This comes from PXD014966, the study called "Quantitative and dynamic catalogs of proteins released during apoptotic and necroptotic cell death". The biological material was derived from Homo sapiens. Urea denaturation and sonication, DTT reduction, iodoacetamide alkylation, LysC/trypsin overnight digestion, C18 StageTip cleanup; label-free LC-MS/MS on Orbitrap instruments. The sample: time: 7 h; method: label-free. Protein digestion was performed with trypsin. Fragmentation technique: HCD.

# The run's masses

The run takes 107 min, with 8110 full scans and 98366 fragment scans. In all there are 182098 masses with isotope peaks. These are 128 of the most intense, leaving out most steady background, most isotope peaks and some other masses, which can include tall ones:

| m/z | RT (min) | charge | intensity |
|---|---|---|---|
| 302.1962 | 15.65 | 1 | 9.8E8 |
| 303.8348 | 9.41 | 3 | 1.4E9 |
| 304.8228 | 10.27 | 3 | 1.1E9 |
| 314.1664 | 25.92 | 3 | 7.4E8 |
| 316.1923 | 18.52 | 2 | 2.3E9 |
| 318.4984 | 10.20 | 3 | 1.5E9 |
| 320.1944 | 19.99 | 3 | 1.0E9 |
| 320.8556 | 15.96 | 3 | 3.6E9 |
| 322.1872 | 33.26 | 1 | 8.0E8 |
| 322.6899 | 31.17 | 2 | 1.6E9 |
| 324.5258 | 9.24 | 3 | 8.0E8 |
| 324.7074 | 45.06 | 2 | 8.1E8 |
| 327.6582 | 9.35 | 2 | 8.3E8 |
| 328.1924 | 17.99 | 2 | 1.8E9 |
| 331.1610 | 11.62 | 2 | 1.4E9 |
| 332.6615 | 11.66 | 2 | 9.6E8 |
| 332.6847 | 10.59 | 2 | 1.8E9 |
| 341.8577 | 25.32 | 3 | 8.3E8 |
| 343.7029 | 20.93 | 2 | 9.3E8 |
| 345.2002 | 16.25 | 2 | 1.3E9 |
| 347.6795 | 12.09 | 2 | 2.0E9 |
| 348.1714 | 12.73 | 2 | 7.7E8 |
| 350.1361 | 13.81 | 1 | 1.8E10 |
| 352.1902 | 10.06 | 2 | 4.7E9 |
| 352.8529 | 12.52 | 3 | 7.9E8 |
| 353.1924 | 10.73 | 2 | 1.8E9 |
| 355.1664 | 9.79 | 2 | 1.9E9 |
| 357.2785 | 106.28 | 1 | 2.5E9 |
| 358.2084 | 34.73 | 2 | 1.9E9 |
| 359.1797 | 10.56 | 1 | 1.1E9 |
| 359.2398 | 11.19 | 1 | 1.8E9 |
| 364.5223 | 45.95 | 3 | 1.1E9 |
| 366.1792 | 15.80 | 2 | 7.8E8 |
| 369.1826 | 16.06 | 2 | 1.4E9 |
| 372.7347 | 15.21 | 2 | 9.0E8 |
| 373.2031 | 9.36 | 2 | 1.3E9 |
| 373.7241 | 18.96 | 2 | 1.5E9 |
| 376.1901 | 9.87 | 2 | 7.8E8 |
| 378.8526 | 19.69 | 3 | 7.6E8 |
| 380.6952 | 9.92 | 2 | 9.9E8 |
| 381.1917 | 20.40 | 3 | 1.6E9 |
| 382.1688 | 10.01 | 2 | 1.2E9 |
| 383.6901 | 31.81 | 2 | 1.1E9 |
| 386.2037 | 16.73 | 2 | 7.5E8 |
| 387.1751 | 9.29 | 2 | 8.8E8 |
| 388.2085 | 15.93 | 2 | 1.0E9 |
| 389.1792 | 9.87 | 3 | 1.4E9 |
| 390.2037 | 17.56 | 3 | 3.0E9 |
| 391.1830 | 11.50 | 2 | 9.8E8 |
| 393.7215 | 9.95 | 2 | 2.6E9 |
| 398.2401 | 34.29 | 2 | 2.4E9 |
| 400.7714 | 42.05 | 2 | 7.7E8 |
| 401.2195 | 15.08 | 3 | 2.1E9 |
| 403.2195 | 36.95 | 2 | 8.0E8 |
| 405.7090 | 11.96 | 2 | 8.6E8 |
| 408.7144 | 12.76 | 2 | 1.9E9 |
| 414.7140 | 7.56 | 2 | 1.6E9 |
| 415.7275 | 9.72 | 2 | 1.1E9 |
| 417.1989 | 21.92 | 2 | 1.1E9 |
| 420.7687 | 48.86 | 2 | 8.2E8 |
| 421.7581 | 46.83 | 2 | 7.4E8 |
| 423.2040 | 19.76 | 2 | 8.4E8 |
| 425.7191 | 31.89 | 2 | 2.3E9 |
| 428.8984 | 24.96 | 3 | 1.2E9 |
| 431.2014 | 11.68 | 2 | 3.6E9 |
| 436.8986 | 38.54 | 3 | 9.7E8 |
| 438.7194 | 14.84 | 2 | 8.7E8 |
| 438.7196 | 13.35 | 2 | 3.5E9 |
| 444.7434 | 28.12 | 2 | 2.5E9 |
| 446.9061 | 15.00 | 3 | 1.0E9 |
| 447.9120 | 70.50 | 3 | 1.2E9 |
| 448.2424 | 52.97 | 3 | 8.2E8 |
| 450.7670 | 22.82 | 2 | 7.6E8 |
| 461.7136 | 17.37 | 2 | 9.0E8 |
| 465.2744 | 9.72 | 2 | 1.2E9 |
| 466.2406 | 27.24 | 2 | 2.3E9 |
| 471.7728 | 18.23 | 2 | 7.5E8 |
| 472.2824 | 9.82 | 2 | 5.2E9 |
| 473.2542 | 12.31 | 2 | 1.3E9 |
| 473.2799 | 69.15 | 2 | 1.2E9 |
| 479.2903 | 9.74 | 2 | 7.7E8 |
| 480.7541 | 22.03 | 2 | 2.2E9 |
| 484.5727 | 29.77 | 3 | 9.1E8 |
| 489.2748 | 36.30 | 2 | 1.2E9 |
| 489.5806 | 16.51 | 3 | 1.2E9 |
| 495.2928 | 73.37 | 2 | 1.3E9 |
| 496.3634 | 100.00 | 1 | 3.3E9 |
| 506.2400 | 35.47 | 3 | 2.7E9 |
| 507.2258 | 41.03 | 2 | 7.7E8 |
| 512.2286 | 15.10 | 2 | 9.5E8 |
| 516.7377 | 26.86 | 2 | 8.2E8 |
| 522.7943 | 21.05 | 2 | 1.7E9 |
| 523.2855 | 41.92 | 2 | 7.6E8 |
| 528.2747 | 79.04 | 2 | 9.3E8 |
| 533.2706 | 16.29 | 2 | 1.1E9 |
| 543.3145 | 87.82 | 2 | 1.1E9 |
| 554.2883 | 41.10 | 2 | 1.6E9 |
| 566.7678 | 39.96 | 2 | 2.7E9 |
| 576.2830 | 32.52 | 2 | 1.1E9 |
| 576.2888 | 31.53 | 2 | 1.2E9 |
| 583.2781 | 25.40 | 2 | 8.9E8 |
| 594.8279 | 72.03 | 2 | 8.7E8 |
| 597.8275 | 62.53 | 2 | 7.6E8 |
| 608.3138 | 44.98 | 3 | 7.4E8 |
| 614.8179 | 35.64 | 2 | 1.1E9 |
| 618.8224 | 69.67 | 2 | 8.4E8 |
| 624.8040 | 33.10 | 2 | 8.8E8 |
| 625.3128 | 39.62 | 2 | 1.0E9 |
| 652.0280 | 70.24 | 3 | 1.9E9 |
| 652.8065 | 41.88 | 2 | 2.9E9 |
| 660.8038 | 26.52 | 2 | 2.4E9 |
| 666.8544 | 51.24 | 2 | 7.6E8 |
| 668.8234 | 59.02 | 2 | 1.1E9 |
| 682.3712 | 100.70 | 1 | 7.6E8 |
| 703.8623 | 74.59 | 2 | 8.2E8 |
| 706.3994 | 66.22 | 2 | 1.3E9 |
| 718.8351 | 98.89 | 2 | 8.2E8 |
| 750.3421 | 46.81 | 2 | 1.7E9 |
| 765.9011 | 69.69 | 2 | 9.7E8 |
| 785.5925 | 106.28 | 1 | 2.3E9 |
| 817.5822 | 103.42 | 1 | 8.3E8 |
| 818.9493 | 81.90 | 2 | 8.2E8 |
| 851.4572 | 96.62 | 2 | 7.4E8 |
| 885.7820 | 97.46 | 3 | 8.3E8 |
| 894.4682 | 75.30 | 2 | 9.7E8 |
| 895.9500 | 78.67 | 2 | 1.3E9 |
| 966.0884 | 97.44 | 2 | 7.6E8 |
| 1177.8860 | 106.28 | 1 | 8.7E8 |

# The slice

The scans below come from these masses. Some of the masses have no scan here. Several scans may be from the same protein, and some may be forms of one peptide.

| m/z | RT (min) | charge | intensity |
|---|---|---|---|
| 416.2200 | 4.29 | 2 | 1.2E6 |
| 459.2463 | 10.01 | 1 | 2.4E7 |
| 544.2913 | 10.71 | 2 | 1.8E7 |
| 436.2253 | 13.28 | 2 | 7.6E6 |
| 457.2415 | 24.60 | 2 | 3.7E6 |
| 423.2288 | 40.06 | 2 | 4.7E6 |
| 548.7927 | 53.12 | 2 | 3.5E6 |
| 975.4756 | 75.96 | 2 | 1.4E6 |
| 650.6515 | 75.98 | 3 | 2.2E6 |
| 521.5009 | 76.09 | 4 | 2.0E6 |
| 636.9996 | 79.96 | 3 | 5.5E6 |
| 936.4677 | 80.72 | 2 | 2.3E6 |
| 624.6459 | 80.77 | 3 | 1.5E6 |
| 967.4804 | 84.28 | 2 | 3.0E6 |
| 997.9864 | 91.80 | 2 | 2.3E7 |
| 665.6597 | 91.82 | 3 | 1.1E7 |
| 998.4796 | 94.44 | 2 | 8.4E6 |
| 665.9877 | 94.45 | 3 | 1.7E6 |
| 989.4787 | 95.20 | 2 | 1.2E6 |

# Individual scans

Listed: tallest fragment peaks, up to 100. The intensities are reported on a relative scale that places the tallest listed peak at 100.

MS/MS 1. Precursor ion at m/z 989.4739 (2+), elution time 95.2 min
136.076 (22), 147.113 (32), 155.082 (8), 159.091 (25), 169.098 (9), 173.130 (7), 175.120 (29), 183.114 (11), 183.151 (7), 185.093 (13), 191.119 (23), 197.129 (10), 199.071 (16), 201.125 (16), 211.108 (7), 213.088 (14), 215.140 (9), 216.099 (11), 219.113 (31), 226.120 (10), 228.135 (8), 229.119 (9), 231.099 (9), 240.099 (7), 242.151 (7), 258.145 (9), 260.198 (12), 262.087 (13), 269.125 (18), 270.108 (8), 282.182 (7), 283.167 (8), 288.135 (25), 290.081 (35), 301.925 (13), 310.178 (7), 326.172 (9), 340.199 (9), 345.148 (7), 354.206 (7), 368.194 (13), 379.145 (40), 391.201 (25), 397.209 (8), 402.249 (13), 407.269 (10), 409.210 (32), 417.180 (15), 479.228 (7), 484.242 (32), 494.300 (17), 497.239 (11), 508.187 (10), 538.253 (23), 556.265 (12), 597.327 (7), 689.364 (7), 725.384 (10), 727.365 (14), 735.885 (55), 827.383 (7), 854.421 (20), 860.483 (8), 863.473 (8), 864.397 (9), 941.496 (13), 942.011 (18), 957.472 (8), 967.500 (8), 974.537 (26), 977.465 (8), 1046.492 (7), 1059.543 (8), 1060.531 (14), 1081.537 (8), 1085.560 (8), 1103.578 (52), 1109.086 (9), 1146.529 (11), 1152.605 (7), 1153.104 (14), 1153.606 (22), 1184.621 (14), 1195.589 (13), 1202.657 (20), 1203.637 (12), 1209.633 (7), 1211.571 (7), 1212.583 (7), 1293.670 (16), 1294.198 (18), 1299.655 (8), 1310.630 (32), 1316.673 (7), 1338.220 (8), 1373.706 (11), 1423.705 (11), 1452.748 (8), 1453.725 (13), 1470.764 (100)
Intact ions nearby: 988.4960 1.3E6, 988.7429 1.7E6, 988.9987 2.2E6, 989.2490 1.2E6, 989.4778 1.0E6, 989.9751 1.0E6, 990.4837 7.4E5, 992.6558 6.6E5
Fragment matches: y1+ = 147.113 | y2+ = 260.198 | y3+ = 407.269 | y4+ = 494.300 | y8+ = 860.483 | y9+ = 974.537 | y10+ = 1103.578 | y11+ = 1202.657 | y13+ = 1373.706 | y14+ = 1470.764 | y14++ = 735.885 | b2+ = 219.113 | b3+ = 379.145 | b4+ = 508.187 | y10-H2O+ = 1085.560 | y12-NH3+ = 1299.655 | y14-H2O+ = 1452.748 | y14-NH3+ = 1453.725 | y14-NH3++ = 727.365 | a2+ = 191.119 | int. PGN = 269.125 | int. PGNV = 368.194 | int. PGNVE = 497.239
Likeliest peptide: AFC[+57.0215]EPGNVENN[-17.0265]GVLSFIK 0.50; alternatively AFC[+57.0215]EPGNVEN[-17.0265]NGVLSFIK 0.20; alternatively none of these 0.30
Protein: Tyrosine--tRNA ligase, cytoplasmic (YARS1, P54577), if the peptide is right

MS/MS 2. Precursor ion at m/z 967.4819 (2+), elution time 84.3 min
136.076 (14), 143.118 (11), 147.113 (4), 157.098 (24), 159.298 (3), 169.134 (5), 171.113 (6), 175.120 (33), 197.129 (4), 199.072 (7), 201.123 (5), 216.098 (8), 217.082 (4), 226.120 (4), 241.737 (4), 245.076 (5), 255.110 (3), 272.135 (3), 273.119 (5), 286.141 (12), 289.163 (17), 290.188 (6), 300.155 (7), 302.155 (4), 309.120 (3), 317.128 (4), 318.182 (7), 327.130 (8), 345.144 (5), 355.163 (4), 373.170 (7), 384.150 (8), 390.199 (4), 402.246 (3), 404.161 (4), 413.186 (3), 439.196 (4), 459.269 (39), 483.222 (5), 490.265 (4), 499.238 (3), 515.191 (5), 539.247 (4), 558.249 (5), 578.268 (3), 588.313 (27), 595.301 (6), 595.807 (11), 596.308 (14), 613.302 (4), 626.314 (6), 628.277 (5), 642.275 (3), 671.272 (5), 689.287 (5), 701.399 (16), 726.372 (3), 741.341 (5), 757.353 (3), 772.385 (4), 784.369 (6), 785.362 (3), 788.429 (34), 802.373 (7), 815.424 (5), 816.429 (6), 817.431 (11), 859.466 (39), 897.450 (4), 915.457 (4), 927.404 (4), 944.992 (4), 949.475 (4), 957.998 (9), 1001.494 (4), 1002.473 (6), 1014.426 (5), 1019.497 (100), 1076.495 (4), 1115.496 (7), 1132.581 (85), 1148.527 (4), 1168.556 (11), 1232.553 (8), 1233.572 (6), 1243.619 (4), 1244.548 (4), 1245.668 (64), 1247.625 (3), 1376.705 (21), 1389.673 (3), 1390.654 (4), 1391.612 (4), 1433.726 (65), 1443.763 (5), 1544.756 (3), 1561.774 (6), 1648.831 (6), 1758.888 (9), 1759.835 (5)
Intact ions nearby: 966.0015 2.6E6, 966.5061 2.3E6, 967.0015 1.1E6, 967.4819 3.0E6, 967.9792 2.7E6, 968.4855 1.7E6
Fragment matches: y1+ = 175.120 | y2+ = 289.163 | y3+ = 402.246 | y4+ = 459.269 | y5+ = 588.313 | y6+ = 701.399 | y7+ = 788.429 | y8+ = 859.466 | y9+ = 1019.497 | y10+ = 1132.581 | y11+ = 1245.668 | y12+ = 1376.705 | y13+ = 1433.726 | y14+ = 1561.774 | y15+ = 1648.831 | b2+ = 157.098 | b3+ = 286.141 | b4+ = 373.170 | b6+ = 558.249 | b7+ = 689.287 | b8+ = 802.373 | b9+ = 915.457 | b12+ = 1233.572 | b17+ = 1759.835 | y2-NH3+ = 272.135 | y9-H2O+ = 1001.494 | y9-NH3+ = 1002.473 | y14-NH3+ = 1544.756 | y14-H2O++ = 772.385 | b4-H2O+ = 355.163 | b5-H2O+ = 483.222 | b8-H2O+ = 784.369 | b8-NH3+ = 785.362 | b9-H2O+ = 897.450 | int. GI-CO = 143.118 | int. GI = 171.113 | int. ES-H2O = 199.072 | int. SI = 201.123 | int. SQ = 216.098 | int. ES = 217.082 | int. SQG-H2O = 255.110 | int. SQG = 273.119 | int. IEG = 300.155 | int. GML = 302.155 | int. QGM = 317.128 | int. ESQ-H2O = 327.130 | int. ESQ = 345.144 | int. SQGM = 404.161
Likeliest peptide: GVESQGMLLC[+57.0215]ASIEGINR 0.99
Protein: Tyrosine--tRNA ligase, cytoplasmic (YARS1, P54577)

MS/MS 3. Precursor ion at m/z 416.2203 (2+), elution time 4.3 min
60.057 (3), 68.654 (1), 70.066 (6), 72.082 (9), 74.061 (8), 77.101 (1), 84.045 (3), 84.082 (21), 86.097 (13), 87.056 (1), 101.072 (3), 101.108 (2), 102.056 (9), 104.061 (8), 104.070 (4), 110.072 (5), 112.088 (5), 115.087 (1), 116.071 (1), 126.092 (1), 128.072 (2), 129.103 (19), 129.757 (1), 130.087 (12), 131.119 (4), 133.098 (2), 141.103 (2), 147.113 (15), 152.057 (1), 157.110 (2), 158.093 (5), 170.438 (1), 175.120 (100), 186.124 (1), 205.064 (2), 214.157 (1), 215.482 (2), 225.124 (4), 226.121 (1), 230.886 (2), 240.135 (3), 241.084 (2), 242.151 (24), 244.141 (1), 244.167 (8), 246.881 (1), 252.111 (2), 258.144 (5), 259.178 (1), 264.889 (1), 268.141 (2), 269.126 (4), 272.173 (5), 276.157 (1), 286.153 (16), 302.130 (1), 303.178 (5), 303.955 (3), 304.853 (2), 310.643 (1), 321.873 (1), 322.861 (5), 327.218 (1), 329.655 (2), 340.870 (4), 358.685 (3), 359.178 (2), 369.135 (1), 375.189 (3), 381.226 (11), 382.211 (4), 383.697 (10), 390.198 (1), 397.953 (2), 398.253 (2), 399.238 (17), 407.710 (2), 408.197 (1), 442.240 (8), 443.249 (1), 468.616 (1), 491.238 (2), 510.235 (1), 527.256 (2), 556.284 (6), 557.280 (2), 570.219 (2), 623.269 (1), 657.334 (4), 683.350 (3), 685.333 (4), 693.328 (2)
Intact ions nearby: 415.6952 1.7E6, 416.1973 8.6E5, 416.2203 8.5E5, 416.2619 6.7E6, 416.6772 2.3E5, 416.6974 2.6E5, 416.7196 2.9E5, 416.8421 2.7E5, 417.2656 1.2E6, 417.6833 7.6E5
Fragment matches: nothing assigned
Likeliest peptide: unassigned

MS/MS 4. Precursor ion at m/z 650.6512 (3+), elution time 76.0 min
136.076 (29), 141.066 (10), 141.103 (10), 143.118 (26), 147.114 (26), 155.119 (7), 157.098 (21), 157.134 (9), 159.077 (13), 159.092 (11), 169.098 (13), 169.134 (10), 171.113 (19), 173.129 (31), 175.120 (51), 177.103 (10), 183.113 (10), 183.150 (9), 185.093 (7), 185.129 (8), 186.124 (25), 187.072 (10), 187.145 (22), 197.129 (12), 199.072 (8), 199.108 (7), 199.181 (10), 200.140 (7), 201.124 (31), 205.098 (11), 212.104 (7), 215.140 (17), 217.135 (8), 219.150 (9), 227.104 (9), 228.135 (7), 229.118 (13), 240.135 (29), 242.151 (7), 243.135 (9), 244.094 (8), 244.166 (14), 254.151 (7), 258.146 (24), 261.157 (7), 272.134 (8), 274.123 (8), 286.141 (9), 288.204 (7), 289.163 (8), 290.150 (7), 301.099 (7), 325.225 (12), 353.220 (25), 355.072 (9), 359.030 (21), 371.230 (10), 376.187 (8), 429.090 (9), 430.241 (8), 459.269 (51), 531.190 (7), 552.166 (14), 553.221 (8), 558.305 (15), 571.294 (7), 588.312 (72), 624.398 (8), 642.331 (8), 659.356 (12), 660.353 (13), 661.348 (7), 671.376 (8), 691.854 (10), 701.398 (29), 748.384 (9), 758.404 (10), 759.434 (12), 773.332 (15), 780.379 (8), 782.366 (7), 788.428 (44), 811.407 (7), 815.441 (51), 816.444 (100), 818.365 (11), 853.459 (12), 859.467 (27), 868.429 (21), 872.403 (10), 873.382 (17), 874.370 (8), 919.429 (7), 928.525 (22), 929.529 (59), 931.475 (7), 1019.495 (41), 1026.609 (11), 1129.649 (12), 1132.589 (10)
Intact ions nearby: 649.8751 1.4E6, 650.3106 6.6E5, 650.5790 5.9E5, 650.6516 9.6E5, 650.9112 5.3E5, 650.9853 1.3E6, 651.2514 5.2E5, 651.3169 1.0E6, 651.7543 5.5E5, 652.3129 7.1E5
Relative to scan 2, the neutral mass is about 15.98 Da heavier. Recurring here: scan 2's y2+, y4+, y5+, y6+, y7+, y8+, y9+ and y10+.
Fragment matches: y1+ = 175.120 | y2+ = 289.163 | y4+ = 459.269 | y5+ = 588.312 | y6+ = 701.398 | y7+ = 788.428 | y8+ = 859.467 | y8++ = 430.241 | y9+ = 1019.495 | y10+ = 1132.589 | b2+ = 157.098 | b3+ = 286.141 | y2-NH3+ = 272.134 | a3+ = 258.146
Likeliest peptide: GVESQGM[+15.9949]LLC[+57.0215]ASIEGINR 0.99
Protein: Tyrosine--tRNA ligase, cytoplasmic (YARS1, P54577)

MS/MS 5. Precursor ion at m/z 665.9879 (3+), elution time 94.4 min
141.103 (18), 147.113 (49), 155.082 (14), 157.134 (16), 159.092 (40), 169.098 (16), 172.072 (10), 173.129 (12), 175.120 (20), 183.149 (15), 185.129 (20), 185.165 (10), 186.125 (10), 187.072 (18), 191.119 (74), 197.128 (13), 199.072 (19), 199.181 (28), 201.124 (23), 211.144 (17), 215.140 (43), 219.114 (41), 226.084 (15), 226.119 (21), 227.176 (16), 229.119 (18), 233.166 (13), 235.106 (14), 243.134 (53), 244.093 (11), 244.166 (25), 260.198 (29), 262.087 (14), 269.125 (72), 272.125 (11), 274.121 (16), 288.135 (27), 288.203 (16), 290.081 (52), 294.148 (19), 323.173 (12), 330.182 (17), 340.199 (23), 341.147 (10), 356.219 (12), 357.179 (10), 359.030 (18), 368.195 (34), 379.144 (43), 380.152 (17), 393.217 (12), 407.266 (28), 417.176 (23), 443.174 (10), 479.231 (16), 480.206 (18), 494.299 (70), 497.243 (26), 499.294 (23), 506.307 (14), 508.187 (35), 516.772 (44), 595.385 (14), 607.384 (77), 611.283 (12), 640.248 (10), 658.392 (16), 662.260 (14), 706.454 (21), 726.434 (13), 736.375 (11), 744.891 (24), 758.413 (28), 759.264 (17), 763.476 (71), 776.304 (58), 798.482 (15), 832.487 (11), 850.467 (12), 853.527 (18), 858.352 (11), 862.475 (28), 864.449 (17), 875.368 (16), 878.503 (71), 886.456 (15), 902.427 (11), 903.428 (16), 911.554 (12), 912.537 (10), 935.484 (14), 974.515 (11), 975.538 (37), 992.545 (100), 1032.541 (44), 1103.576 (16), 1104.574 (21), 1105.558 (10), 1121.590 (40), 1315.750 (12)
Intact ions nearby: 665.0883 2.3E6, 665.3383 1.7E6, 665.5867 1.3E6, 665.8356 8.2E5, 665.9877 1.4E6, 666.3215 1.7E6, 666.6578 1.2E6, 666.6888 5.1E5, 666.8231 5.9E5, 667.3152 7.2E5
Fragment matches: y1+ = 147.113 | y2+ = 260.198 | y3+ = 407.266 | y4+ = 494.299 | y5+ = 607.384 | y6+ = 706.454 | y7+ = 763.476 | y8+ = 878.503 | y9+ = 992.545 | y10+ = 1121.590 | y14++ = 744.891 | b2+ = 219.114 | b3+ = 379.144 | b4+ = 508.187 | b6+ = 662.260 | b7+ = 776.304 | b8+ = 875.368 | y10-H2O+ = 1103.576 | y14-NH3++ = 736.375 | b8-NH3+ = 858.352 | a2+ = 191.119 | int. PGN = 269.125 | int. N[+0.9840]GV = 272.125 | int. PGNV = 368.195 | int. PGNVEN = 611.283 | y10-H2O+ M+1 = 1104.574
Likeliest peptide: AFC[+57.0215]EPGNVENN[+0.9840]GVLSFIK 0.99
Protein: Tyrosine--tRNA ligase, cytoplasmic (YARS1, P54577)

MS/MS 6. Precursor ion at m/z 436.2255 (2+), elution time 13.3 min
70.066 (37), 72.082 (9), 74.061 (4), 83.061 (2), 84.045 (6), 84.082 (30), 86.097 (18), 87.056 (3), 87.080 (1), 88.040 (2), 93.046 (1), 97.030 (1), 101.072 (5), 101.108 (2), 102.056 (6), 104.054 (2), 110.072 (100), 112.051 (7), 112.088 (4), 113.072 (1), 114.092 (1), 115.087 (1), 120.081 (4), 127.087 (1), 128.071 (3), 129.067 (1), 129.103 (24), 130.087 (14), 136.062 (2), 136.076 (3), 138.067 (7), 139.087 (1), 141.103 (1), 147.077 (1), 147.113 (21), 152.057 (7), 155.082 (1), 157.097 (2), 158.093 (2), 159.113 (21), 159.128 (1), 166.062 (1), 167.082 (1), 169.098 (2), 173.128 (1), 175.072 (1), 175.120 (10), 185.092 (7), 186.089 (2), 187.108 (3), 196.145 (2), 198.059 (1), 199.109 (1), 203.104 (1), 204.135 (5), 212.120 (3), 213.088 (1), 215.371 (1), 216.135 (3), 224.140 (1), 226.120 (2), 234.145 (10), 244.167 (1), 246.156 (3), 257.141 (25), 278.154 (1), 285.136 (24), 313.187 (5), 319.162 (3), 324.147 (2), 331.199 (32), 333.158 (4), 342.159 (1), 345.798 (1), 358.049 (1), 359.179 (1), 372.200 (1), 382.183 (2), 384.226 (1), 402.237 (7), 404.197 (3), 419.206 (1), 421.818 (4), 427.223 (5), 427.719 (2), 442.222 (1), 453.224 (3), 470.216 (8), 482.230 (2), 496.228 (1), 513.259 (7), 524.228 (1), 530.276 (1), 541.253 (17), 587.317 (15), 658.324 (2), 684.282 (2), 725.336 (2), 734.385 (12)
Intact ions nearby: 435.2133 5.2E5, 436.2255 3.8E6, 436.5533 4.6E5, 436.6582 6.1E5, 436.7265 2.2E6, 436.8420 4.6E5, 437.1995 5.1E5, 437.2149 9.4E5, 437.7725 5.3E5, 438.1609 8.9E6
Fragment matches: y1+ = 147.113 | y2+ = 234.145 | y3+ = 331.199 | y4+ = 402.237 | y6+ = 587.317 | y7+ = 734.385 | b2+ = 285.136 | b3+ = 342.159 | b4+ = 470.216 | b5+ = 541.253 | b7+ = 725.336 | y1-H2O+ = 129.103 | y1-NH3+ = 130.087 | y2-H2O+ = 216.135 | y3-H2O+ = 313.187 | y4-H2O+ = 384.226 | y7-NH3++ = 359.179 | b3-H2O+ = 324.147 | b5-NH3+ = 524.228 | a2+ = 257.141 | a4+ = 442.222 | a5+ = 513.259 | prec-H2O++ = 427.223 | int. AP-CO = 141.103 | int. PS-CO = 157.097 | int. GQ-CO = 158.093 | int. PS-H2O = 167.082 | int. AP = 169.098 | int. PS = 185.092 | int. GQ = 186.089 | int. FGQ = 333.158 | int. FGQA = 404.197 | imm(P) = 70.066 | imm(Q-NH3) = 84.045 | imm(K-NH3) = 84.082 | imm(Q) = 101.072 | imm(K) = 101.108 | imm(H) = 110.072 | imm(F) = 120.081
Likeliest peptide: HFGQAPSK 0.99
Protein: Regulation of nuclear pre-mRNA domain-containing protein 2 (RPRD2, Q5VT52)

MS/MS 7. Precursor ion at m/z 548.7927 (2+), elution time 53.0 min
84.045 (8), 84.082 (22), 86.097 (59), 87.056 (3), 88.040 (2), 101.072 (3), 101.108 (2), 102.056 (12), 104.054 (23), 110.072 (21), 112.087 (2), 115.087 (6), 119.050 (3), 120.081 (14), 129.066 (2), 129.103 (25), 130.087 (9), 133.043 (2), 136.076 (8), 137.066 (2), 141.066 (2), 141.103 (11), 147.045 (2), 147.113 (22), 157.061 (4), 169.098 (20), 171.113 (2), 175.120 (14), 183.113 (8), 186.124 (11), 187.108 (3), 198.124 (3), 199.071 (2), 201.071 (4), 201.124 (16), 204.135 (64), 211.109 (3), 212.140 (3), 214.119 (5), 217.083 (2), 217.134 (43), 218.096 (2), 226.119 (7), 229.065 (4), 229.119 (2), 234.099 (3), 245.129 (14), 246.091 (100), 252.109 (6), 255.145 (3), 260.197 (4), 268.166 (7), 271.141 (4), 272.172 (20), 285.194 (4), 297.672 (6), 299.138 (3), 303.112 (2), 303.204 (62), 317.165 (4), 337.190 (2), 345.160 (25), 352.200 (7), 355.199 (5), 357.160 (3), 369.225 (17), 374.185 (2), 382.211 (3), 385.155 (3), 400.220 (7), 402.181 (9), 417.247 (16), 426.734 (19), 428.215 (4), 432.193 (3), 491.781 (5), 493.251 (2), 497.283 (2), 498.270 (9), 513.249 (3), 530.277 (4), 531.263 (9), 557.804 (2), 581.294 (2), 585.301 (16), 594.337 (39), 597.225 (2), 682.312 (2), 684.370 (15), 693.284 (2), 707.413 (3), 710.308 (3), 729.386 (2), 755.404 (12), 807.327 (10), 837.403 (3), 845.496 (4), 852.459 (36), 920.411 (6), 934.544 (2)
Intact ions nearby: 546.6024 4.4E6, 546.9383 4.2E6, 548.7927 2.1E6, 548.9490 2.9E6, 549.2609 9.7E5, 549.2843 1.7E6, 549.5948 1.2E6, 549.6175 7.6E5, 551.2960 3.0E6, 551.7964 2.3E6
Fragment matches: y1+ = 175.120 | y2+ = 272.172 | y4+ = 498.270 | y5+ = 585.301 | y6+ = 684.370 | y7+ = 755.404 | y8+ = 852.459 | y8++ = 426.734 | b2+ = 245.129 | y2-NH3+ = 255.145 | a2+ = 217.134 | int. PAV = 268.166 | int. PAVS = 355.199 | int. PAVSPE = 581.294 | imm(E-H2O) = 84.045 | imm(E) = 102.056 | imm(R-NH3) = 112.087 | imm(F) = 120.081
Likeliest peptide: PFPAVSPEPR 0.98
Protein: Chromosome alignment-maintaining phosphoprotein 1 (CHAMP1, Q96JM3)

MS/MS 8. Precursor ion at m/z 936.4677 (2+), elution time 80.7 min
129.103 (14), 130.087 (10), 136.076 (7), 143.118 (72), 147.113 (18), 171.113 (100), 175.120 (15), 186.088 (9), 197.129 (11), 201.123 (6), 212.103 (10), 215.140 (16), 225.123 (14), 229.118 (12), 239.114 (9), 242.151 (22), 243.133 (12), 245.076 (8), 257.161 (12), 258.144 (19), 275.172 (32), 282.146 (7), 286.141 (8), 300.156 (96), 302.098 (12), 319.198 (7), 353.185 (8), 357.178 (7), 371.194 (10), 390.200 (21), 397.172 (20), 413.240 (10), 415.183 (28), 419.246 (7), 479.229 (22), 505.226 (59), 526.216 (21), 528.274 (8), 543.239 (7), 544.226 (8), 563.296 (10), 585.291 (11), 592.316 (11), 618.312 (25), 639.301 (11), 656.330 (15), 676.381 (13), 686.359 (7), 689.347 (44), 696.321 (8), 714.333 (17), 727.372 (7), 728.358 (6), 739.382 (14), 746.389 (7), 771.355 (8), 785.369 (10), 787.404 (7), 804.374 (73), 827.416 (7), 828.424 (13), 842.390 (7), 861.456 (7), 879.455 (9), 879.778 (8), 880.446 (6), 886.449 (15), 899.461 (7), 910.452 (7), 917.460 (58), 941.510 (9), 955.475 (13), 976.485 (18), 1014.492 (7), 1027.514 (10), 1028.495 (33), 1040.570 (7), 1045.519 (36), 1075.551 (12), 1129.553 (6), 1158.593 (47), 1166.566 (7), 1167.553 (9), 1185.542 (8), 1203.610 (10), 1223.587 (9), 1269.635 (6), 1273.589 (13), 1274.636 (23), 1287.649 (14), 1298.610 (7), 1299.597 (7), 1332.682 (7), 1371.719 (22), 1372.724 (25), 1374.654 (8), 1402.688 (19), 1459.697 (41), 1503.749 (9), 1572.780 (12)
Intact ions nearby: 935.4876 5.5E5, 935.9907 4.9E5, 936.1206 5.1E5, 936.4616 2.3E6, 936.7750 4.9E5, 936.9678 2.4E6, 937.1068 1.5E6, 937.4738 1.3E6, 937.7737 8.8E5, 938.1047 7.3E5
Fragment matches: y1+ = 147.113 | y2+ = 275.172 | y3+ = 390.200 | y4+ = 505.226 | y5+ = 618.312 | y6+ = 689.347 | y7+ = 804.374 | y8+ = 917.460 | y9+ = 1045.519 | y10+ = 1158.593 | y11+ = 1287.649 | y13+ = 1459.697 | y14+ = 1572.780 | b2+ = 171.113 | b3+ = 300.156 | b4+ = 413.240 | b6+ = 585.291 | b7+ = 714.333 | b8+ = 827.416 | b9+ = 955.475 | y1-H2O+ = 129.103 | y1-NH3+ = 130.087 | y2-H2O+ = 257.161 | y2-NH3+ = 258.144 | y9-H2O+ = 1027.514 | y9-NH3+ = 1028.495 | y11-H2O+ = 1269.635 | b3-H2O+ = 282.146 | b7-H2O+ = 696.321 | b11-NH3+ = 1166.566 | a2+ = 143.118 | int. VE-CO = 201.123 | int. EL-CO = 215.140 | int. EL-H2O = 225.123 | int. VE = 229.118 | int. LQ = 242.151 | int. EL = 243.133 | int. DE = 245.076 | int. LGD = 286.141 | int. GDE = 302.098 | int. ELQ-H2O = 353.185 | int. QID = 357.178 | int. ELQ = 371.194 | int. ELGD = 415.183
Likeliest peptide: AVELGDELQIDAIDDQK 0.99
Protein: Chromosome alignment-maintaining phosphoprotein 1 (CHAMP1, Q96JM3)

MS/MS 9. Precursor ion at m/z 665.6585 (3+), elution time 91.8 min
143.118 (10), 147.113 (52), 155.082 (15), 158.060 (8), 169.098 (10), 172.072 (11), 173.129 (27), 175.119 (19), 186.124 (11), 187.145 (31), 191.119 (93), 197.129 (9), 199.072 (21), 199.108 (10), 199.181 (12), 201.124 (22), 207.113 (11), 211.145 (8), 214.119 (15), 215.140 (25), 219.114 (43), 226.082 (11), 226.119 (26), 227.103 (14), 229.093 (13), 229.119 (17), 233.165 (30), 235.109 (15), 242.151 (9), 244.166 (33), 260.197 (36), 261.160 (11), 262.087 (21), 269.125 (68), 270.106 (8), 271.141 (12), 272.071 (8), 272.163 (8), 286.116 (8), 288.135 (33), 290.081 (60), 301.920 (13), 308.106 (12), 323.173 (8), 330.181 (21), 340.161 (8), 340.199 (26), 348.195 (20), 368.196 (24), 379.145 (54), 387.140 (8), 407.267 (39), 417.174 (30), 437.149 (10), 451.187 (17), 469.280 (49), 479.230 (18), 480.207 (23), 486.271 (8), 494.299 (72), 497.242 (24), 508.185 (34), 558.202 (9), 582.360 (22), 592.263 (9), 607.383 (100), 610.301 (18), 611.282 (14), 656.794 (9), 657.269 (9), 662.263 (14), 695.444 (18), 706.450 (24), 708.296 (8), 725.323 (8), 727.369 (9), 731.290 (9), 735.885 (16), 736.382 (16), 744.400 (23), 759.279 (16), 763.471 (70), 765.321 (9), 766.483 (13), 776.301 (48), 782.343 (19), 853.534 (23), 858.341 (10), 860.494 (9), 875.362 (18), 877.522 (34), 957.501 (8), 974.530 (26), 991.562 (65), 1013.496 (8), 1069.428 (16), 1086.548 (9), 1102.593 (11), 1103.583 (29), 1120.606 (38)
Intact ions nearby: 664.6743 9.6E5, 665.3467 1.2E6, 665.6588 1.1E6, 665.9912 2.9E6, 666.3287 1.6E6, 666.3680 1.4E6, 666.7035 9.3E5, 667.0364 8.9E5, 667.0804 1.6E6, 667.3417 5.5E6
Against scan 5, this peptide measures about 0.99 Da lighter. Shared peaks include scan 5's b7+, y1+, y2+, y3+, y4+, y5+, y6+ and y7+. Shifted by that mass, divided by the ion's charge: scan 5's y8+ to 877.522, y9+ to 991.562, y10+ to 1120.606, y14++ to 744.400.
Fragment matches: y1+ = 147.113 | y2+ = 260.197 | y3+ = 407.267 | y4+ = 494.299 | y5+ = 607.383 | y6+ = 706.450 | y7+ = 763.471 | y8+ = 877.522 | y9+ = 991.562 | y10+ = 1120.606 | y14++ = 744.400 | b2+ = 219.114 | b3+ = 379.145 | b4+ = 508.185 | b6+ = 662.263 | b7+ = 776.301 | y8-NH3+ = 860.494 | y9-NH3+ = 974.530 | y10-H2O+ = 1102.593 | y10-NH3+ = 1103.583 | y14-NH3++ = 735.885 | b7-NH3+ = 759.279 | b8-NH3+ = 858.341 | a2+ = 191.119 | int. PG = 155.082 | int. GN = 172.072 | int. LS-CO = 173.129 | int. NV-CO = 186.124 | int. EP-CO = 199.108 | int. LS = 201.124 | int. SF-CO = 207.113 | int. NV = 214.119 | int. EP = 227.103 | int. NN = 229.093 | int. VE = 229.119 | int. FI-CO = 233.165 | int. SF = 235.109 | int. FI = 261.160 | int. C[+57.0215]E-CO = 262.087 | int. PGN = 269.125 | int. GNV = 271.141 | int. C[+57.0215]E-H2O = 272.071 | int. NNG = 286.116 | int. C[+57.0215]E = 290.081 | int. FC[+57.0215] = 308.106 | int. LSF-H2O = 330.181 | int. LSF = 348.195 | int. PGNV = 368.196 | int. FC[+57.0215]E = 437.149 | int. PGNVEN = 611.282 | y14-NH3++ M+1 = 736.382
Likeliest peptide: AFC[+57.0215]EPGNVENNGVLSFIK 0.99
Protein: Tyrosine--tRNA ligase, cytoplasmic (YARS1, P54577)

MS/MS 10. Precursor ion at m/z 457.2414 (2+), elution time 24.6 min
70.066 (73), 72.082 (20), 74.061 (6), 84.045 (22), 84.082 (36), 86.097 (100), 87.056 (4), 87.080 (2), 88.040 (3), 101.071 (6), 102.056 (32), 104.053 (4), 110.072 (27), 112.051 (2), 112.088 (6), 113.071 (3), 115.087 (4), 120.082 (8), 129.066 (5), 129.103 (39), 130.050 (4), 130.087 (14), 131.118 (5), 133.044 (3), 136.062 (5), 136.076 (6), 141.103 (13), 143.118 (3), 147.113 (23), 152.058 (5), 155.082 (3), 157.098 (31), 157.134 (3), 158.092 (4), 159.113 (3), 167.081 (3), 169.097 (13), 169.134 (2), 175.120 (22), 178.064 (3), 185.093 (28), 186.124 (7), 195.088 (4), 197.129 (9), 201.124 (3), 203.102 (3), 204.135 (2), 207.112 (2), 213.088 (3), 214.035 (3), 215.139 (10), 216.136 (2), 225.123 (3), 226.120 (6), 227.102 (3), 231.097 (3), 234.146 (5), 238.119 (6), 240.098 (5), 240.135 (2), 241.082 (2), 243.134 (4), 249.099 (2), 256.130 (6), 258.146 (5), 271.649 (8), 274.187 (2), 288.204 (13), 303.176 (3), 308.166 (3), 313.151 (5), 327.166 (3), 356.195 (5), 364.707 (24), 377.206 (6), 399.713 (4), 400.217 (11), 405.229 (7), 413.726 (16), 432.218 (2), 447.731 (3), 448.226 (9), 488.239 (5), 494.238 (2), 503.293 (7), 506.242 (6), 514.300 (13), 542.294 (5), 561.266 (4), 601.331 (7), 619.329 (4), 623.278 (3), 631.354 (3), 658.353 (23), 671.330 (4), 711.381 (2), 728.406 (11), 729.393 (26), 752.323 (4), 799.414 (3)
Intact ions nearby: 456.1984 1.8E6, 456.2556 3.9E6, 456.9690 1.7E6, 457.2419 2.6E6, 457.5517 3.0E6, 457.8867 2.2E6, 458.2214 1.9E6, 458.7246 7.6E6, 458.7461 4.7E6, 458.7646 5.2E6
Fragment matches: y1+ = 175.120 | y2+ = 288.204 | y4+ = 514.300 | y5+ = 601.331 | y6+ = 658.353 | y7+ = 729.393 | y8++ = 413.726 | b2+ = 185.093 | b3+ = 256.130 | b4+ = 313.151 | y1-NH3+ = 158.092 | y3-NH3+ = 400.217 | y7-H2O+ = 711.381 | y7-H2O++ = 356.195 | b2-H2O+ = 167.081 | b3-H2O+ = 238.119 | a2+ = 157.098 | int. AG-CO = 101.071 | int. AG = 129.066 | int. PA-CO = 141.103 | int. PA = 169.097 | int. EL-CO = 215.139 | int. EL-H2O = 225.123 | int. PAG = 226.120 | int. PE = 227.102 | int. EL = 243.134 | imm(P) = 70.066 | imm(E-H2O) = 84.045 | imm(L/I) = 86.097 | imm(E) = 102.056 | imm(R-NH3) = 112.088
Likeliest peptide: SPAGSPELR 0.99
Protein: Chromosome alignment-maintaining phosphoprotein 1 (CHAMP1, Q96JM3)

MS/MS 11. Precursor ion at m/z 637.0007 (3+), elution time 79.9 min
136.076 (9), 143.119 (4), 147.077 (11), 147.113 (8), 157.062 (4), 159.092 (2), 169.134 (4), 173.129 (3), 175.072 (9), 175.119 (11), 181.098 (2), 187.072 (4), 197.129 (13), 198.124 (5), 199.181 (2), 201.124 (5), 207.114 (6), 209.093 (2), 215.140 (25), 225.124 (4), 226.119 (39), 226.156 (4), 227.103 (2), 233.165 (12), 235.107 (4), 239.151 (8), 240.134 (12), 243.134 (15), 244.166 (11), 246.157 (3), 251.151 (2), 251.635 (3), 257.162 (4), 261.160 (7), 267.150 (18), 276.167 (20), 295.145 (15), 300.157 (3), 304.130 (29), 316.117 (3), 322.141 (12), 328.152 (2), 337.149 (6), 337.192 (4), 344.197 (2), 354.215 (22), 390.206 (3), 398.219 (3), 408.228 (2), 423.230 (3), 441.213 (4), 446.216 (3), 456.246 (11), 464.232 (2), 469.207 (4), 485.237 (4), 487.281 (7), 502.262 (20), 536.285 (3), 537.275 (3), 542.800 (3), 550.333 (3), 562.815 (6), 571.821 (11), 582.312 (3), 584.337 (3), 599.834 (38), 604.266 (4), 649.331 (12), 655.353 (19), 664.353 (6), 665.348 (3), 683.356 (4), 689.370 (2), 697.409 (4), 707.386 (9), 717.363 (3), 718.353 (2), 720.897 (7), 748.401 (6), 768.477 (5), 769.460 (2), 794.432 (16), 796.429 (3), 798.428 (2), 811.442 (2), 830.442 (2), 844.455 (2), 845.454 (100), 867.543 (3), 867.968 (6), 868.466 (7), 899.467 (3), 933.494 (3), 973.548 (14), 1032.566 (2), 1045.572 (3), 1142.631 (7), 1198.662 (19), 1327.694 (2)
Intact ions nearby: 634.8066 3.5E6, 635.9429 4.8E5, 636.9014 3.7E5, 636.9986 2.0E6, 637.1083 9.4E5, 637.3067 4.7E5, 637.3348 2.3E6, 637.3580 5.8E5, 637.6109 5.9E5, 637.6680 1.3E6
Fragment matches: y1+ = 175.119 | y2+ = 276.167 | y4+ = 502.262 | y4++ = 251.635 | y5+ = 649.331 | y6+ = 748.401 | y7+ = 845.454 | y7++ = 423.230 | y8+ = 973.548 | y8++ = 487.281 | y10+ = 1198.662 | y10++ = 599.834 | y11+ = 1327.694 | y11++ = 664.353 | y12++ = 720.897 | y13++ = 794.432 | y14++ = 867.968 | b2+ = 175.072 | b3+ = 322.141 | b4+ = 469.207 | y4-NH3+ = 485.237 | y9-NH3++ = 542.800 | y11-H2O++ = 655.353 | b2-H2O+ = 157.062 | b3-H2O+ = 304.130 | a2+ = 147.077 | a4+ = 441.213 | int. PV-CO = 169.134 | int. PV = 197.129 | int. PQ-CO = 198.124 | int. SF-CO = 207.114 | int. EP-H2O = 209.093 | int. IE-CO = 215.140 | int. IE-H2O = 225.124 | int. PQ = 226.119 | int. KP = 226.156 | int. EP = 227.103 | int. FI-CO = 233.165 | int. SF = 235.107 | int. IE = 243.134 | int. QK = 257.162 | int. FI = 261.160 | int. FF-CO = 267.150 | int. FF = 295.145 | int. PET = 328.152 | int. PVF = 344.197 | int. PQK = 354.215 | int. FIE = 390.206 | int. FFI = 408.228 | int. FFIE = 537.275 | int. PQKPV = 550.333 | int. PQKPVF = 697.409 | y14++ M+1 = 868.466
Likeliest peptide: SSFFIEPQKPVFPETR 0.99
Protein: Chromosome alignment-maintaining phosphoprotein 1 (CHAMP1, Q96JM3)

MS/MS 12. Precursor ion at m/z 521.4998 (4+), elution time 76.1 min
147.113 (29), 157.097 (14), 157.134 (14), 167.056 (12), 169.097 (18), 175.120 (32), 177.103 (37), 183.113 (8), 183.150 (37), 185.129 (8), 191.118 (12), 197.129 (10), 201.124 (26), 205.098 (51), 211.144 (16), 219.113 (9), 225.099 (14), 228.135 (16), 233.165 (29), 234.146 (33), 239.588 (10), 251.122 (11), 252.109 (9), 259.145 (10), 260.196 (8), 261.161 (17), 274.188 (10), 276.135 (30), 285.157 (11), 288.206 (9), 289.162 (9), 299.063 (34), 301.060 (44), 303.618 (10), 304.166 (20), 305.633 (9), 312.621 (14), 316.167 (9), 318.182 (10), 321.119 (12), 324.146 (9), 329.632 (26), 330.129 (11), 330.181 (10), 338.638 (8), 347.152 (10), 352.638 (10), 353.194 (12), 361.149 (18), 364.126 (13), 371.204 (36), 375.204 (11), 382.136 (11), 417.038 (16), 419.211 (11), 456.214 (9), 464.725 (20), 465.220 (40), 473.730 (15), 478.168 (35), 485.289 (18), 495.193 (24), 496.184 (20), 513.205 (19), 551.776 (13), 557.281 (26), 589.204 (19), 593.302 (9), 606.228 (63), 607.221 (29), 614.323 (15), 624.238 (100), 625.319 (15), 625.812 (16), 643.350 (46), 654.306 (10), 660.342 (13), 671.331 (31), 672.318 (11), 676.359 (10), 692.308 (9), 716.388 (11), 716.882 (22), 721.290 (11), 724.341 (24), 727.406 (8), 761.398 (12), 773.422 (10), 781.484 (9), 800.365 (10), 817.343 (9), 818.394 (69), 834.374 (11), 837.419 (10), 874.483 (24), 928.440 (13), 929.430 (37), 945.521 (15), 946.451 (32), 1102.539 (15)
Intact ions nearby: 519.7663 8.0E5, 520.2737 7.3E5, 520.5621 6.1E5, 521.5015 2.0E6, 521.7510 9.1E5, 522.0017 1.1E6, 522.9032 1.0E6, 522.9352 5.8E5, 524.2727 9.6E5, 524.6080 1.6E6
Fragment matches: y1+ = 147.113 | y2+ = 234.146 | y3+ = 371.204 | y4+ = 557.281 | y5+ = 671.331 | y6+ = 818.394 | y7+ = 946.451 | y7++ = 473.730 | y9+ = 1102.539 | y9++ = 551.776 | y10++ = 625.319 | b3+ = 382.136 | b4+ = 496.184 | b5+ = 624.238 | b5++ = 312.621 | b6+ = 721.290 | b6++ = 361.149 | b7+ = 834.374 | y3-H2O+ = 353.194 | y3-H2O++ = 177.103 | y5-NH3+ = 654.306 | y7-H2O+ = 928.440 | y7-NH3+ = 929.430 | y7-H2O++ = 464.725 | y7-NH3++ = 465.220 | b3-H2O+ = 364.126 | b4-H2O+ = 478.168 | b4-H2O++ = 239.588 | b5-H2O+ = 606.228 | b5-H2O++ = 303.618 | b6-NH3++ = 352.638 | b7-NH3+ = 817.343 | int. GV = 157.097 | int. PL-CO = 183.150 | int. FG = 205.098 | int. PL = 211.144 | int. HS = 225.099 | int. VQ = 228.135 | int. LF-CO = 233.165 | int. HN = 252.109 | int. LF = 261.161 | int. QF = 276.135 | int. GVQ = 285.157 | int. FGV = 304.166 | int. LFG = 318.182 | int. WH = 324.146 | int. VQF = 375.204 | int. DHNQ = 495.193
Likeliest peptide: EDHNQPLFGVQFNWHSK 0.99
Protein: Polycomb protein EED (EED, O75530)

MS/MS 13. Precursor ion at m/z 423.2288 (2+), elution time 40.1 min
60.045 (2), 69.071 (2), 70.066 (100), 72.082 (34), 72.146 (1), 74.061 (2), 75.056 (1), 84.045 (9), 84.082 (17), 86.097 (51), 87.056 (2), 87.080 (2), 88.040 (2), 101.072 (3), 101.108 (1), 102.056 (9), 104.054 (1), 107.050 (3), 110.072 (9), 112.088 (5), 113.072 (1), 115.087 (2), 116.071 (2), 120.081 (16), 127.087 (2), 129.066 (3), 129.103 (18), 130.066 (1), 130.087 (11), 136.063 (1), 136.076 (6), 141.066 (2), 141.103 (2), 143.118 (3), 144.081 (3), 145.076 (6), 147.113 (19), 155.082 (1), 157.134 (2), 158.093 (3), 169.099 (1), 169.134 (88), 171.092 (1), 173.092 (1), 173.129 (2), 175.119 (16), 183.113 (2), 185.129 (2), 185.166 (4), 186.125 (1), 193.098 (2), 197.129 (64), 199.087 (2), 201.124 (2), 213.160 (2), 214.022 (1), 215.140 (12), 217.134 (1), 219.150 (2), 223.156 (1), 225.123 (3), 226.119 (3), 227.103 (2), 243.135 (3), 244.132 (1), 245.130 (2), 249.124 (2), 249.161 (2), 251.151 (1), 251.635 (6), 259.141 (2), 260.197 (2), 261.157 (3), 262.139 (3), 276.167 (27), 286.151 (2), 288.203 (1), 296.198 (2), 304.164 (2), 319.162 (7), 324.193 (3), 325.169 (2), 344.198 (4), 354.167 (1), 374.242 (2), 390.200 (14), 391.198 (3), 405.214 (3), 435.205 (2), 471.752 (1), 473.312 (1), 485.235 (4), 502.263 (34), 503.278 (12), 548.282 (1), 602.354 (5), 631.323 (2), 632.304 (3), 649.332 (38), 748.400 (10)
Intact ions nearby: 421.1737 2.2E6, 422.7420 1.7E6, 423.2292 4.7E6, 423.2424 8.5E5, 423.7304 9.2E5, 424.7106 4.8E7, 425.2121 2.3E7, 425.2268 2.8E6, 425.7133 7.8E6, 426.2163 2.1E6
Against scan 11, this peptide measures about 1063.54 Da lighter. Recurring here: scan 11's y1+, y2+, y4+, y4++, y5+ and y6+.
Fragment matches: y1+ = 175.119 | y2+ = 276.167 | y3+ = 405.214 | y4+ = 502.263 | y4++ = 251.635 | y5+ = 649.332 | y5++ = 325.169 | y6+ = 748.400 | b2+ = 197.129 | b3+ = 344.198 | y1-NH3+ = 158.093 | y2-NH3+ = 259.141 | y4-NH3+ = 485.235 | y5-H2O+ = 631.323 | y5-NH3+ = 632.304 | a2+ = 169.134 | int. FP-CO = 217.134 | int. PE = 227.103 | int. FP = 245.130 | imm(P) = 70.066 | imm(V) = 72.082 | imm(T) = 74.061 | imm(E-H2O) = 84.045 | imm(E) = 102.056 | imm(R-NH3) = 112.088 | imm(F) = 120.081
Likeliest peptide: PVFPETR 0.99
Protein: Chromosome alignment-maintaining phosphoprotein 1 (CHAMP1, Q96JM3)

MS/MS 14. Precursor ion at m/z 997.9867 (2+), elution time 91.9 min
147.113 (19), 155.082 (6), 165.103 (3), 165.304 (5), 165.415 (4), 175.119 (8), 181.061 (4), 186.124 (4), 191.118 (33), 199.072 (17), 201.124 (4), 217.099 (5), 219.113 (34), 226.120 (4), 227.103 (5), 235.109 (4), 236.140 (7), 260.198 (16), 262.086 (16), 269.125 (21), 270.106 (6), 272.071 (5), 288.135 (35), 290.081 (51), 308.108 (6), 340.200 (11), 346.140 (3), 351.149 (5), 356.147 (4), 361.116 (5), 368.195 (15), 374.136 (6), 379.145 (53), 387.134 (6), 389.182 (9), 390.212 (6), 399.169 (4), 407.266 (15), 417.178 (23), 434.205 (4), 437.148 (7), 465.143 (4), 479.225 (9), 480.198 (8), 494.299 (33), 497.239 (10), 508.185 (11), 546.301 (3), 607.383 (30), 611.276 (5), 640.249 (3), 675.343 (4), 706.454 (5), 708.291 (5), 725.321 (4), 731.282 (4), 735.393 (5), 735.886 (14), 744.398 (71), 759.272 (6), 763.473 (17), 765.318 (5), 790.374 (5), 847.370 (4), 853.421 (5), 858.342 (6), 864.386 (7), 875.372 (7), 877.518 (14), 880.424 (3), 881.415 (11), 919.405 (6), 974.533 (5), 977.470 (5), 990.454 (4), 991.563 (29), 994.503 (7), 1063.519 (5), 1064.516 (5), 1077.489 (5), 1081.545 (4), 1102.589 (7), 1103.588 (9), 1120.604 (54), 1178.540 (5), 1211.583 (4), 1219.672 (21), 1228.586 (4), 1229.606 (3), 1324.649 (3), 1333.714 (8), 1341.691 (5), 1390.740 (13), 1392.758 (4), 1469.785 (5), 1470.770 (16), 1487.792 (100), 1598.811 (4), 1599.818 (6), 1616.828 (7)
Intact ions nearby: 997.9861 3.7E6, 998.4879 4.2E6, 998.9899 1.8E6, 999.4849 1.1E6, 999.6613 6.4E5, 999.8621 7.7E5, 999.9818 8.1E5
The same neutral mass as scan 9, at another charge and at about the same time. Recurring here: that scan's y4+, y5+, y6+, y7+, y8+, y9+, y10+ and y14++.
Fragment matches: y1+ = 147.113 | y2+ = 260.198 | y3+ = 407.266 | y4+ = 494.299 | y5+ = 607.383 | y6+ = 706.454 | y7+ = 763.473 | y8+ = 877.518 | y9+ = 991.563 | y10+ = 1120.604 | y11+ = 1219.672 | y12+ = 1333.714 | y13+ = 1390.740 | y14+ = 1487.792 | y14++ = 744.398 | y15+ = 1616.828 | b2+ = 219.113 | b3+ = 379.145 | b4+ = 508.185 | b8+ = 875.372 | y9-NH3+ = 974.533 | y10-H2O+ = 1102.589 | y14-H2O+ = 1469.785 | y14-NH3+ = 1470.770 | y14-H2O++ = 735.393 | y14-NH3++ = 735.886 | y15-H2O+ = 1598.811 | y15-NH3+ = 1599.818 | y16-NH3++ = 880.424 | b7-NH3+ = 759.272 | b8-NH3+ = 858.342 | a2+ = 191.118 | a3+ = 351.149 | int. PG = 155.082 | int. LS = 201.124 | int. SF-H2O = 217.099 | int. EP = 227.103 | int. SF = 235.109 | int. C[+57.0215]E-CO = 262.086 | int. PGN = 269.125 | int. C[+57.0215]E-H2O = 272.071 | int. C[+57.0215]E = 290.081 | int. FC[+57.0215] = 308.108 | int. PGNV = 368.195 | int. C[+57.0215]EP = 387.134 | int. FC[+57.0215]E = 437.148 | int. PGNVE = 497.239 | int. PGNVEN = 611.276 | y10-H2O+ M+1 = 1103.588
Likeliest peptide: AFC[+57.0215]EPGNVENNGVLSFIK 0.99
Protein: Tyrosine--tRNA ligase, cytoplasmic (YARS1, P54577)

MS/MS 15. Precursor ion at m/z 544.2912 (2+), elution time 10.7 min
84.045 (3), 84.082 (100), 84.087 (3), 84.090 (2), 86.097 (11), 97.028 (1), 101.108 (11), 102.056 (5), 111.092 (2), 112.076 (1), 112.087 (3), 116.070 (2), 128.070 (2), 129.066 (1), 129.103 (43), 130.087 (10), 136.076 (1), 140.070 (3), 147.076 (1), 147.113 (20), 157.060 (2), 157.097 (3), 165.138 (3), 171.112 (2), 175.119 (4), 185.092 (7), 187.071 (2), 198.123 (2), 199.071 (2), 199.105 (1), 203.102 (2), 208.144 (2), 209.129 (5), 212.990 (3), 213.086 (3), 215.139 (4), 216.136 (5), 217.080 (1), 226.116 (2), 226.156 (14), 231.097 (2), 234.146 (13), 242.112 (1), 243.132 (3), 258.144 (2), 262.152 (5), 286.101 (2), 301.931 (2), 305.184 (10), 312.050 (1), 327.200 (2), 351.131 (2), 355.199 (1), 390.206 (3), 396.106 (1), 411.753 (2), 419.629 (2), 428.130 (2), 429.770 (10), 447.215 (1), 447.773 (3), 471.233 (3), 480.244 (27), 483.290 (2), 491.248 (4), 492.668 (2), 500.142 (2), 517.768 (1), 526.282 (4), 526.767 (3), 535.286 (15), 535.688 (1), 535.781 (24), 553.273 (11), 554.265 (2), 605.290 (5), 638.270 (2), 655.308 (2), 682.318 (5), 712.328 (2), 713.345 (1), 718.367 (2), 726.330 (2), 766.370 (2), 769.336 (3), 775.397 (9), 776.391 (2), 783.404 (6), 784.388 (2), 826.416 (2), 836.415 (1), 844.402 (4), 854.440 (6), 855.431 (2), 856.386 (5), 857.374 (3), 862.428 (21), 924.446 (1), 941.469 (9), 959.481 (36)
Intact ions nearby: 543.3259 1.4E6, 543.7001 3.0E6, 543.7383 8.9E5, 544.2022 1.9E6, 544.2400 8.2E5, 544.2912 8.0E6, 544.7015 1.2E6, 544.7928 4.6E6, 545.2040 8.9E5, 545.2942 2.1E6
Fragment matches: y1+ = 147.113 | y2+ = 234.146 | y3+ = 305.184 | y5+ = 491.248 | y6+ = 605.290 | y7+ = 718.367 | y8+ = 775.397 | y9+ = 862.428 | y10+ = 959.481 | y10++ = 480.244 | b2+ = 226.156 | b5+ = 483.290 | b8+ = 783.404 | b9+ = 854.440 | b10+ = 941.469 | y1-H2O+ = 129.103 | y1-NH3+ = 130.087 | y2-H2O+ = 216.136 | b2-H2O+ = 208.144 | b2-NH3+ = 209.129 | b8-NH3+ = 766.370 | b10-NH3+ = 924.446 | a1+ = 101.108 | prec-H2O++ = 535.286 | prec-NH3++ = 535.781 | int. PS-CO = 157.097 | int. GL = 171.112 | int. PS = 185.092 | int. GE = 187.071 | int. PSG = 242.112 | int. SGL = 258.144 | int. PSGL = 355.199 | imm(E-H2O) = 84.045 | imm(K-NH3) = 84.082 | imm(L/I) = 86.097 | imm(E) = 102.056
Likeliest peptide: KPSGLNGEASK 0.99
Protein: CD44 antigen (CD44, P16070)

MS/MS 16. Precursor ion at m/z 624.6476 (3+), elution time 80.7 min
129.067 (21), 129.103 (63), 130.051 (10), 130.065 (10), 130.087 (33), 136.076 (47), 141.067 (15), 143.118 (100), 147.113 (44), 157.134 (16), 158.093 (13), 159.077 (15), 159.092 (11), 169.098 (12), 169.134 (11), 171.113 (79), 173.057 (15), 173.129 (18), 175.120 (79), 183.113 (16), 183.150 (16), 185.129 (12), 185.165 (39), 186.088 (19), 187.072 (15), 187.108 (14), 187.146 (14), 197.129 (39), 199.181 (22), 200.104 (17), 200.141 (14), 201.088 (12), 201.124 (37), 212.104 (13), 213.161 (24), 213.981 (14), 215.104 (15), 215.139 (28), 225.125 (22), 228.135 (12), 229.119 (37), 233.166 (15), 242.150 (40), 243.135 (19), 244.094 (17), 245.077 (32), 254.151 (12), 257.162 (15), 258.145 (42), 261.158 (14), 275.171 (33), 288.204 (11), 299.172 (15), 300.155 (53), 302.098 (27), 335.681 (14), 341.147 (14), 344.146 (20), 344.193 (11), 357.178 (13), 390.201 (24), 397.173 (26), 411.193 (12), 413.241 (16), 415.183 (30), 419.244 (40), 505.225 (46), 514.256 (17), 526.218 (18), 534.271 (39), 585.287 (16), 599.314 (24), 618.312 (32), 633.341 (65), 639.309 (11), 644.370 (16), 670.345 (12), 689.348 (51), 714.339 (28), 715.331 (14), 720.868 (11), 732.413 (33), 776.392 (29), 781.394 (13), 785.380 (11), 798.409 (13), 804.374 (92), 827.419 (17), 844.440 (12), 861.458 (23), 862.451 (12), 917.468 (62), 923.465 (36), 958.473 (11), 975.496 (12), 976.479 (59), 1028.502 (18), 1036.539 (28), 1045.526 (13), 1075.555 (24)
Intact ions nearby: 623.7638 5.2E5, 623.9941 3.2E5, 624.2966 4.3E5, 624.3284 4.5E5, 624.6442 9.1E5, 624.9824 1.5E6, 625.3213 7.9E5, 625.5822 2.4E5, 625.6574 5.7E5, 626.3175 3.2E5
The same neutral mass as scan 8, in a different charge state and at about the same time. The peaks in common include that scan's y2+, y3+, y4+, y5+, y6+, y7+, y8+ and y9+.
Fragment matches: y1+ = 147.113 | y2+ = 275.171 | y3+ = 390.201 | y4+ = 505.225 | y5+ = 618.312 | y6+ = 689.348 | y7+ = 804.374 | y8+ = 917.468 | y9+ = 1045.526 | b2+ = 171.113 | b3+ = 300.155 | b4+ = 413.241 | b6+ = 585.287 | b7+ = 714.339 | b8+ = 827.419 | y1-H2O+ = 129.103 | y1-NH3+ = 130.087 | y2-H2O+ = 257.162 | y2-NH3+ = 258.145 | y9-NH3+ = 1028.502 | y9-H2O++ = 514.256 | a2+ = 143.118 | int. GDE = 302.098 | int. IDD = 344.146 | int. QID = 357.178 | int. ELGD = 415.183
Likeliest peptide: AVELGDELQIDAIDDQK 0.99
Protein: Chromosome alignment-maintaining phosphoprotein 1 (CHAMP1, Q96JM3)

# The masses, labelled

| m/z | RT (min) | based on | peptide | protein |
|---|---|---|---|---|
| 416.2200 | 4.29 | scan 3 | unknown | - |
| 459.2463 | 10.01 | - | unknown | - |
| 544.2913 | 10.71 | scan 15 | KPSGLNGEASK | CD44 |
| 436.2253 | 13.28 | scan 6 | HFGQAPSK | RPRD2 |
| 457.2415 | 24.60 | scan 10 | SPAGSPELR | CHAMP1 |
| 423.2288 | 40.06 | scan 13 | PVFPETR | CHAMP1 |
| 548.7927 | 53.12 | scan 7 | PFPAVSPEPR | CHAMP1 |
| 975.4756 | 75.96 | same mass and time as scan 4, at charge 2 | GVESQGM[+15.9949]LLC[+57.0215]ASIEGINR | YARS1 |
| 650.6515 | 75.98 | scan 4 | GVESQGM[+15.9949]LLC[+57.0215]ASIEGINR | YARS1 |
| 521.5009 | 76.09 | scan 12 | EDHNQPLFGVQFNWHSK | EED |
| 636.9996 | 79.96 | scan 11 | SSFFIEPQKPVFPETR | CHAMP1 |
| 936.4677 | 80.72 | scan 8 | AVELGDELQIDAIDDQK | CHAMP1 |
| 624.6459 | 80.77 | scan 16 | AVELGDELQIDAIDDQK | CHAMP1 |
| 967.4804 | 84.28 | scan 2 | GVESQGMLLC[+57.0215]ASIEGINR | YARS1 |
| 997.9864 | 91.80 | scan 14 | AFC[+57.0215]EPGNVENNGVLSFIK | YARS1 |
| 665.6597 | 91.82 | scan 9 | AFC[+57.0215]EPGNVENNGVLSFIK | YARS1 |
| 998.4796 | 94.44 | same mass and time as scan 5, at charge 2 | AFC[+57.0215]EPGNVENN[+0.9840]GVLSFIK | YARS1 |
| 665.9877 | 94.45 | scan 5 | AFC[+57.0215]EPGNVENN[+0.9840]GVLSFIK | YARS1 |
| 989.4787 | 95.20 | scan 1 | AFC[+57.0215]EPGNVENN[-17.0265]GVLSFIK (uncertain) | YARS1, if the peptide is right |

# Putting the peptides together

- Scans 2, 4, 5, 9 and 14: 2 peptides of Tyrosine--tRNA ligase, cytoplasmic (YARS1, P54577). These scans cover residues 248-265 and 433-450 of its 528 residues. Scan 1 may belong here too.
- Scans 7, 8, 10, 11, 13 and 16: 5 peptides of Chromosome alignment-maintaining phosphoprotein 1 (CHAMP1, Q96JM3). These scans cover residues 292-301, 432-440, 482-497 and 575-591 of its 812 residues.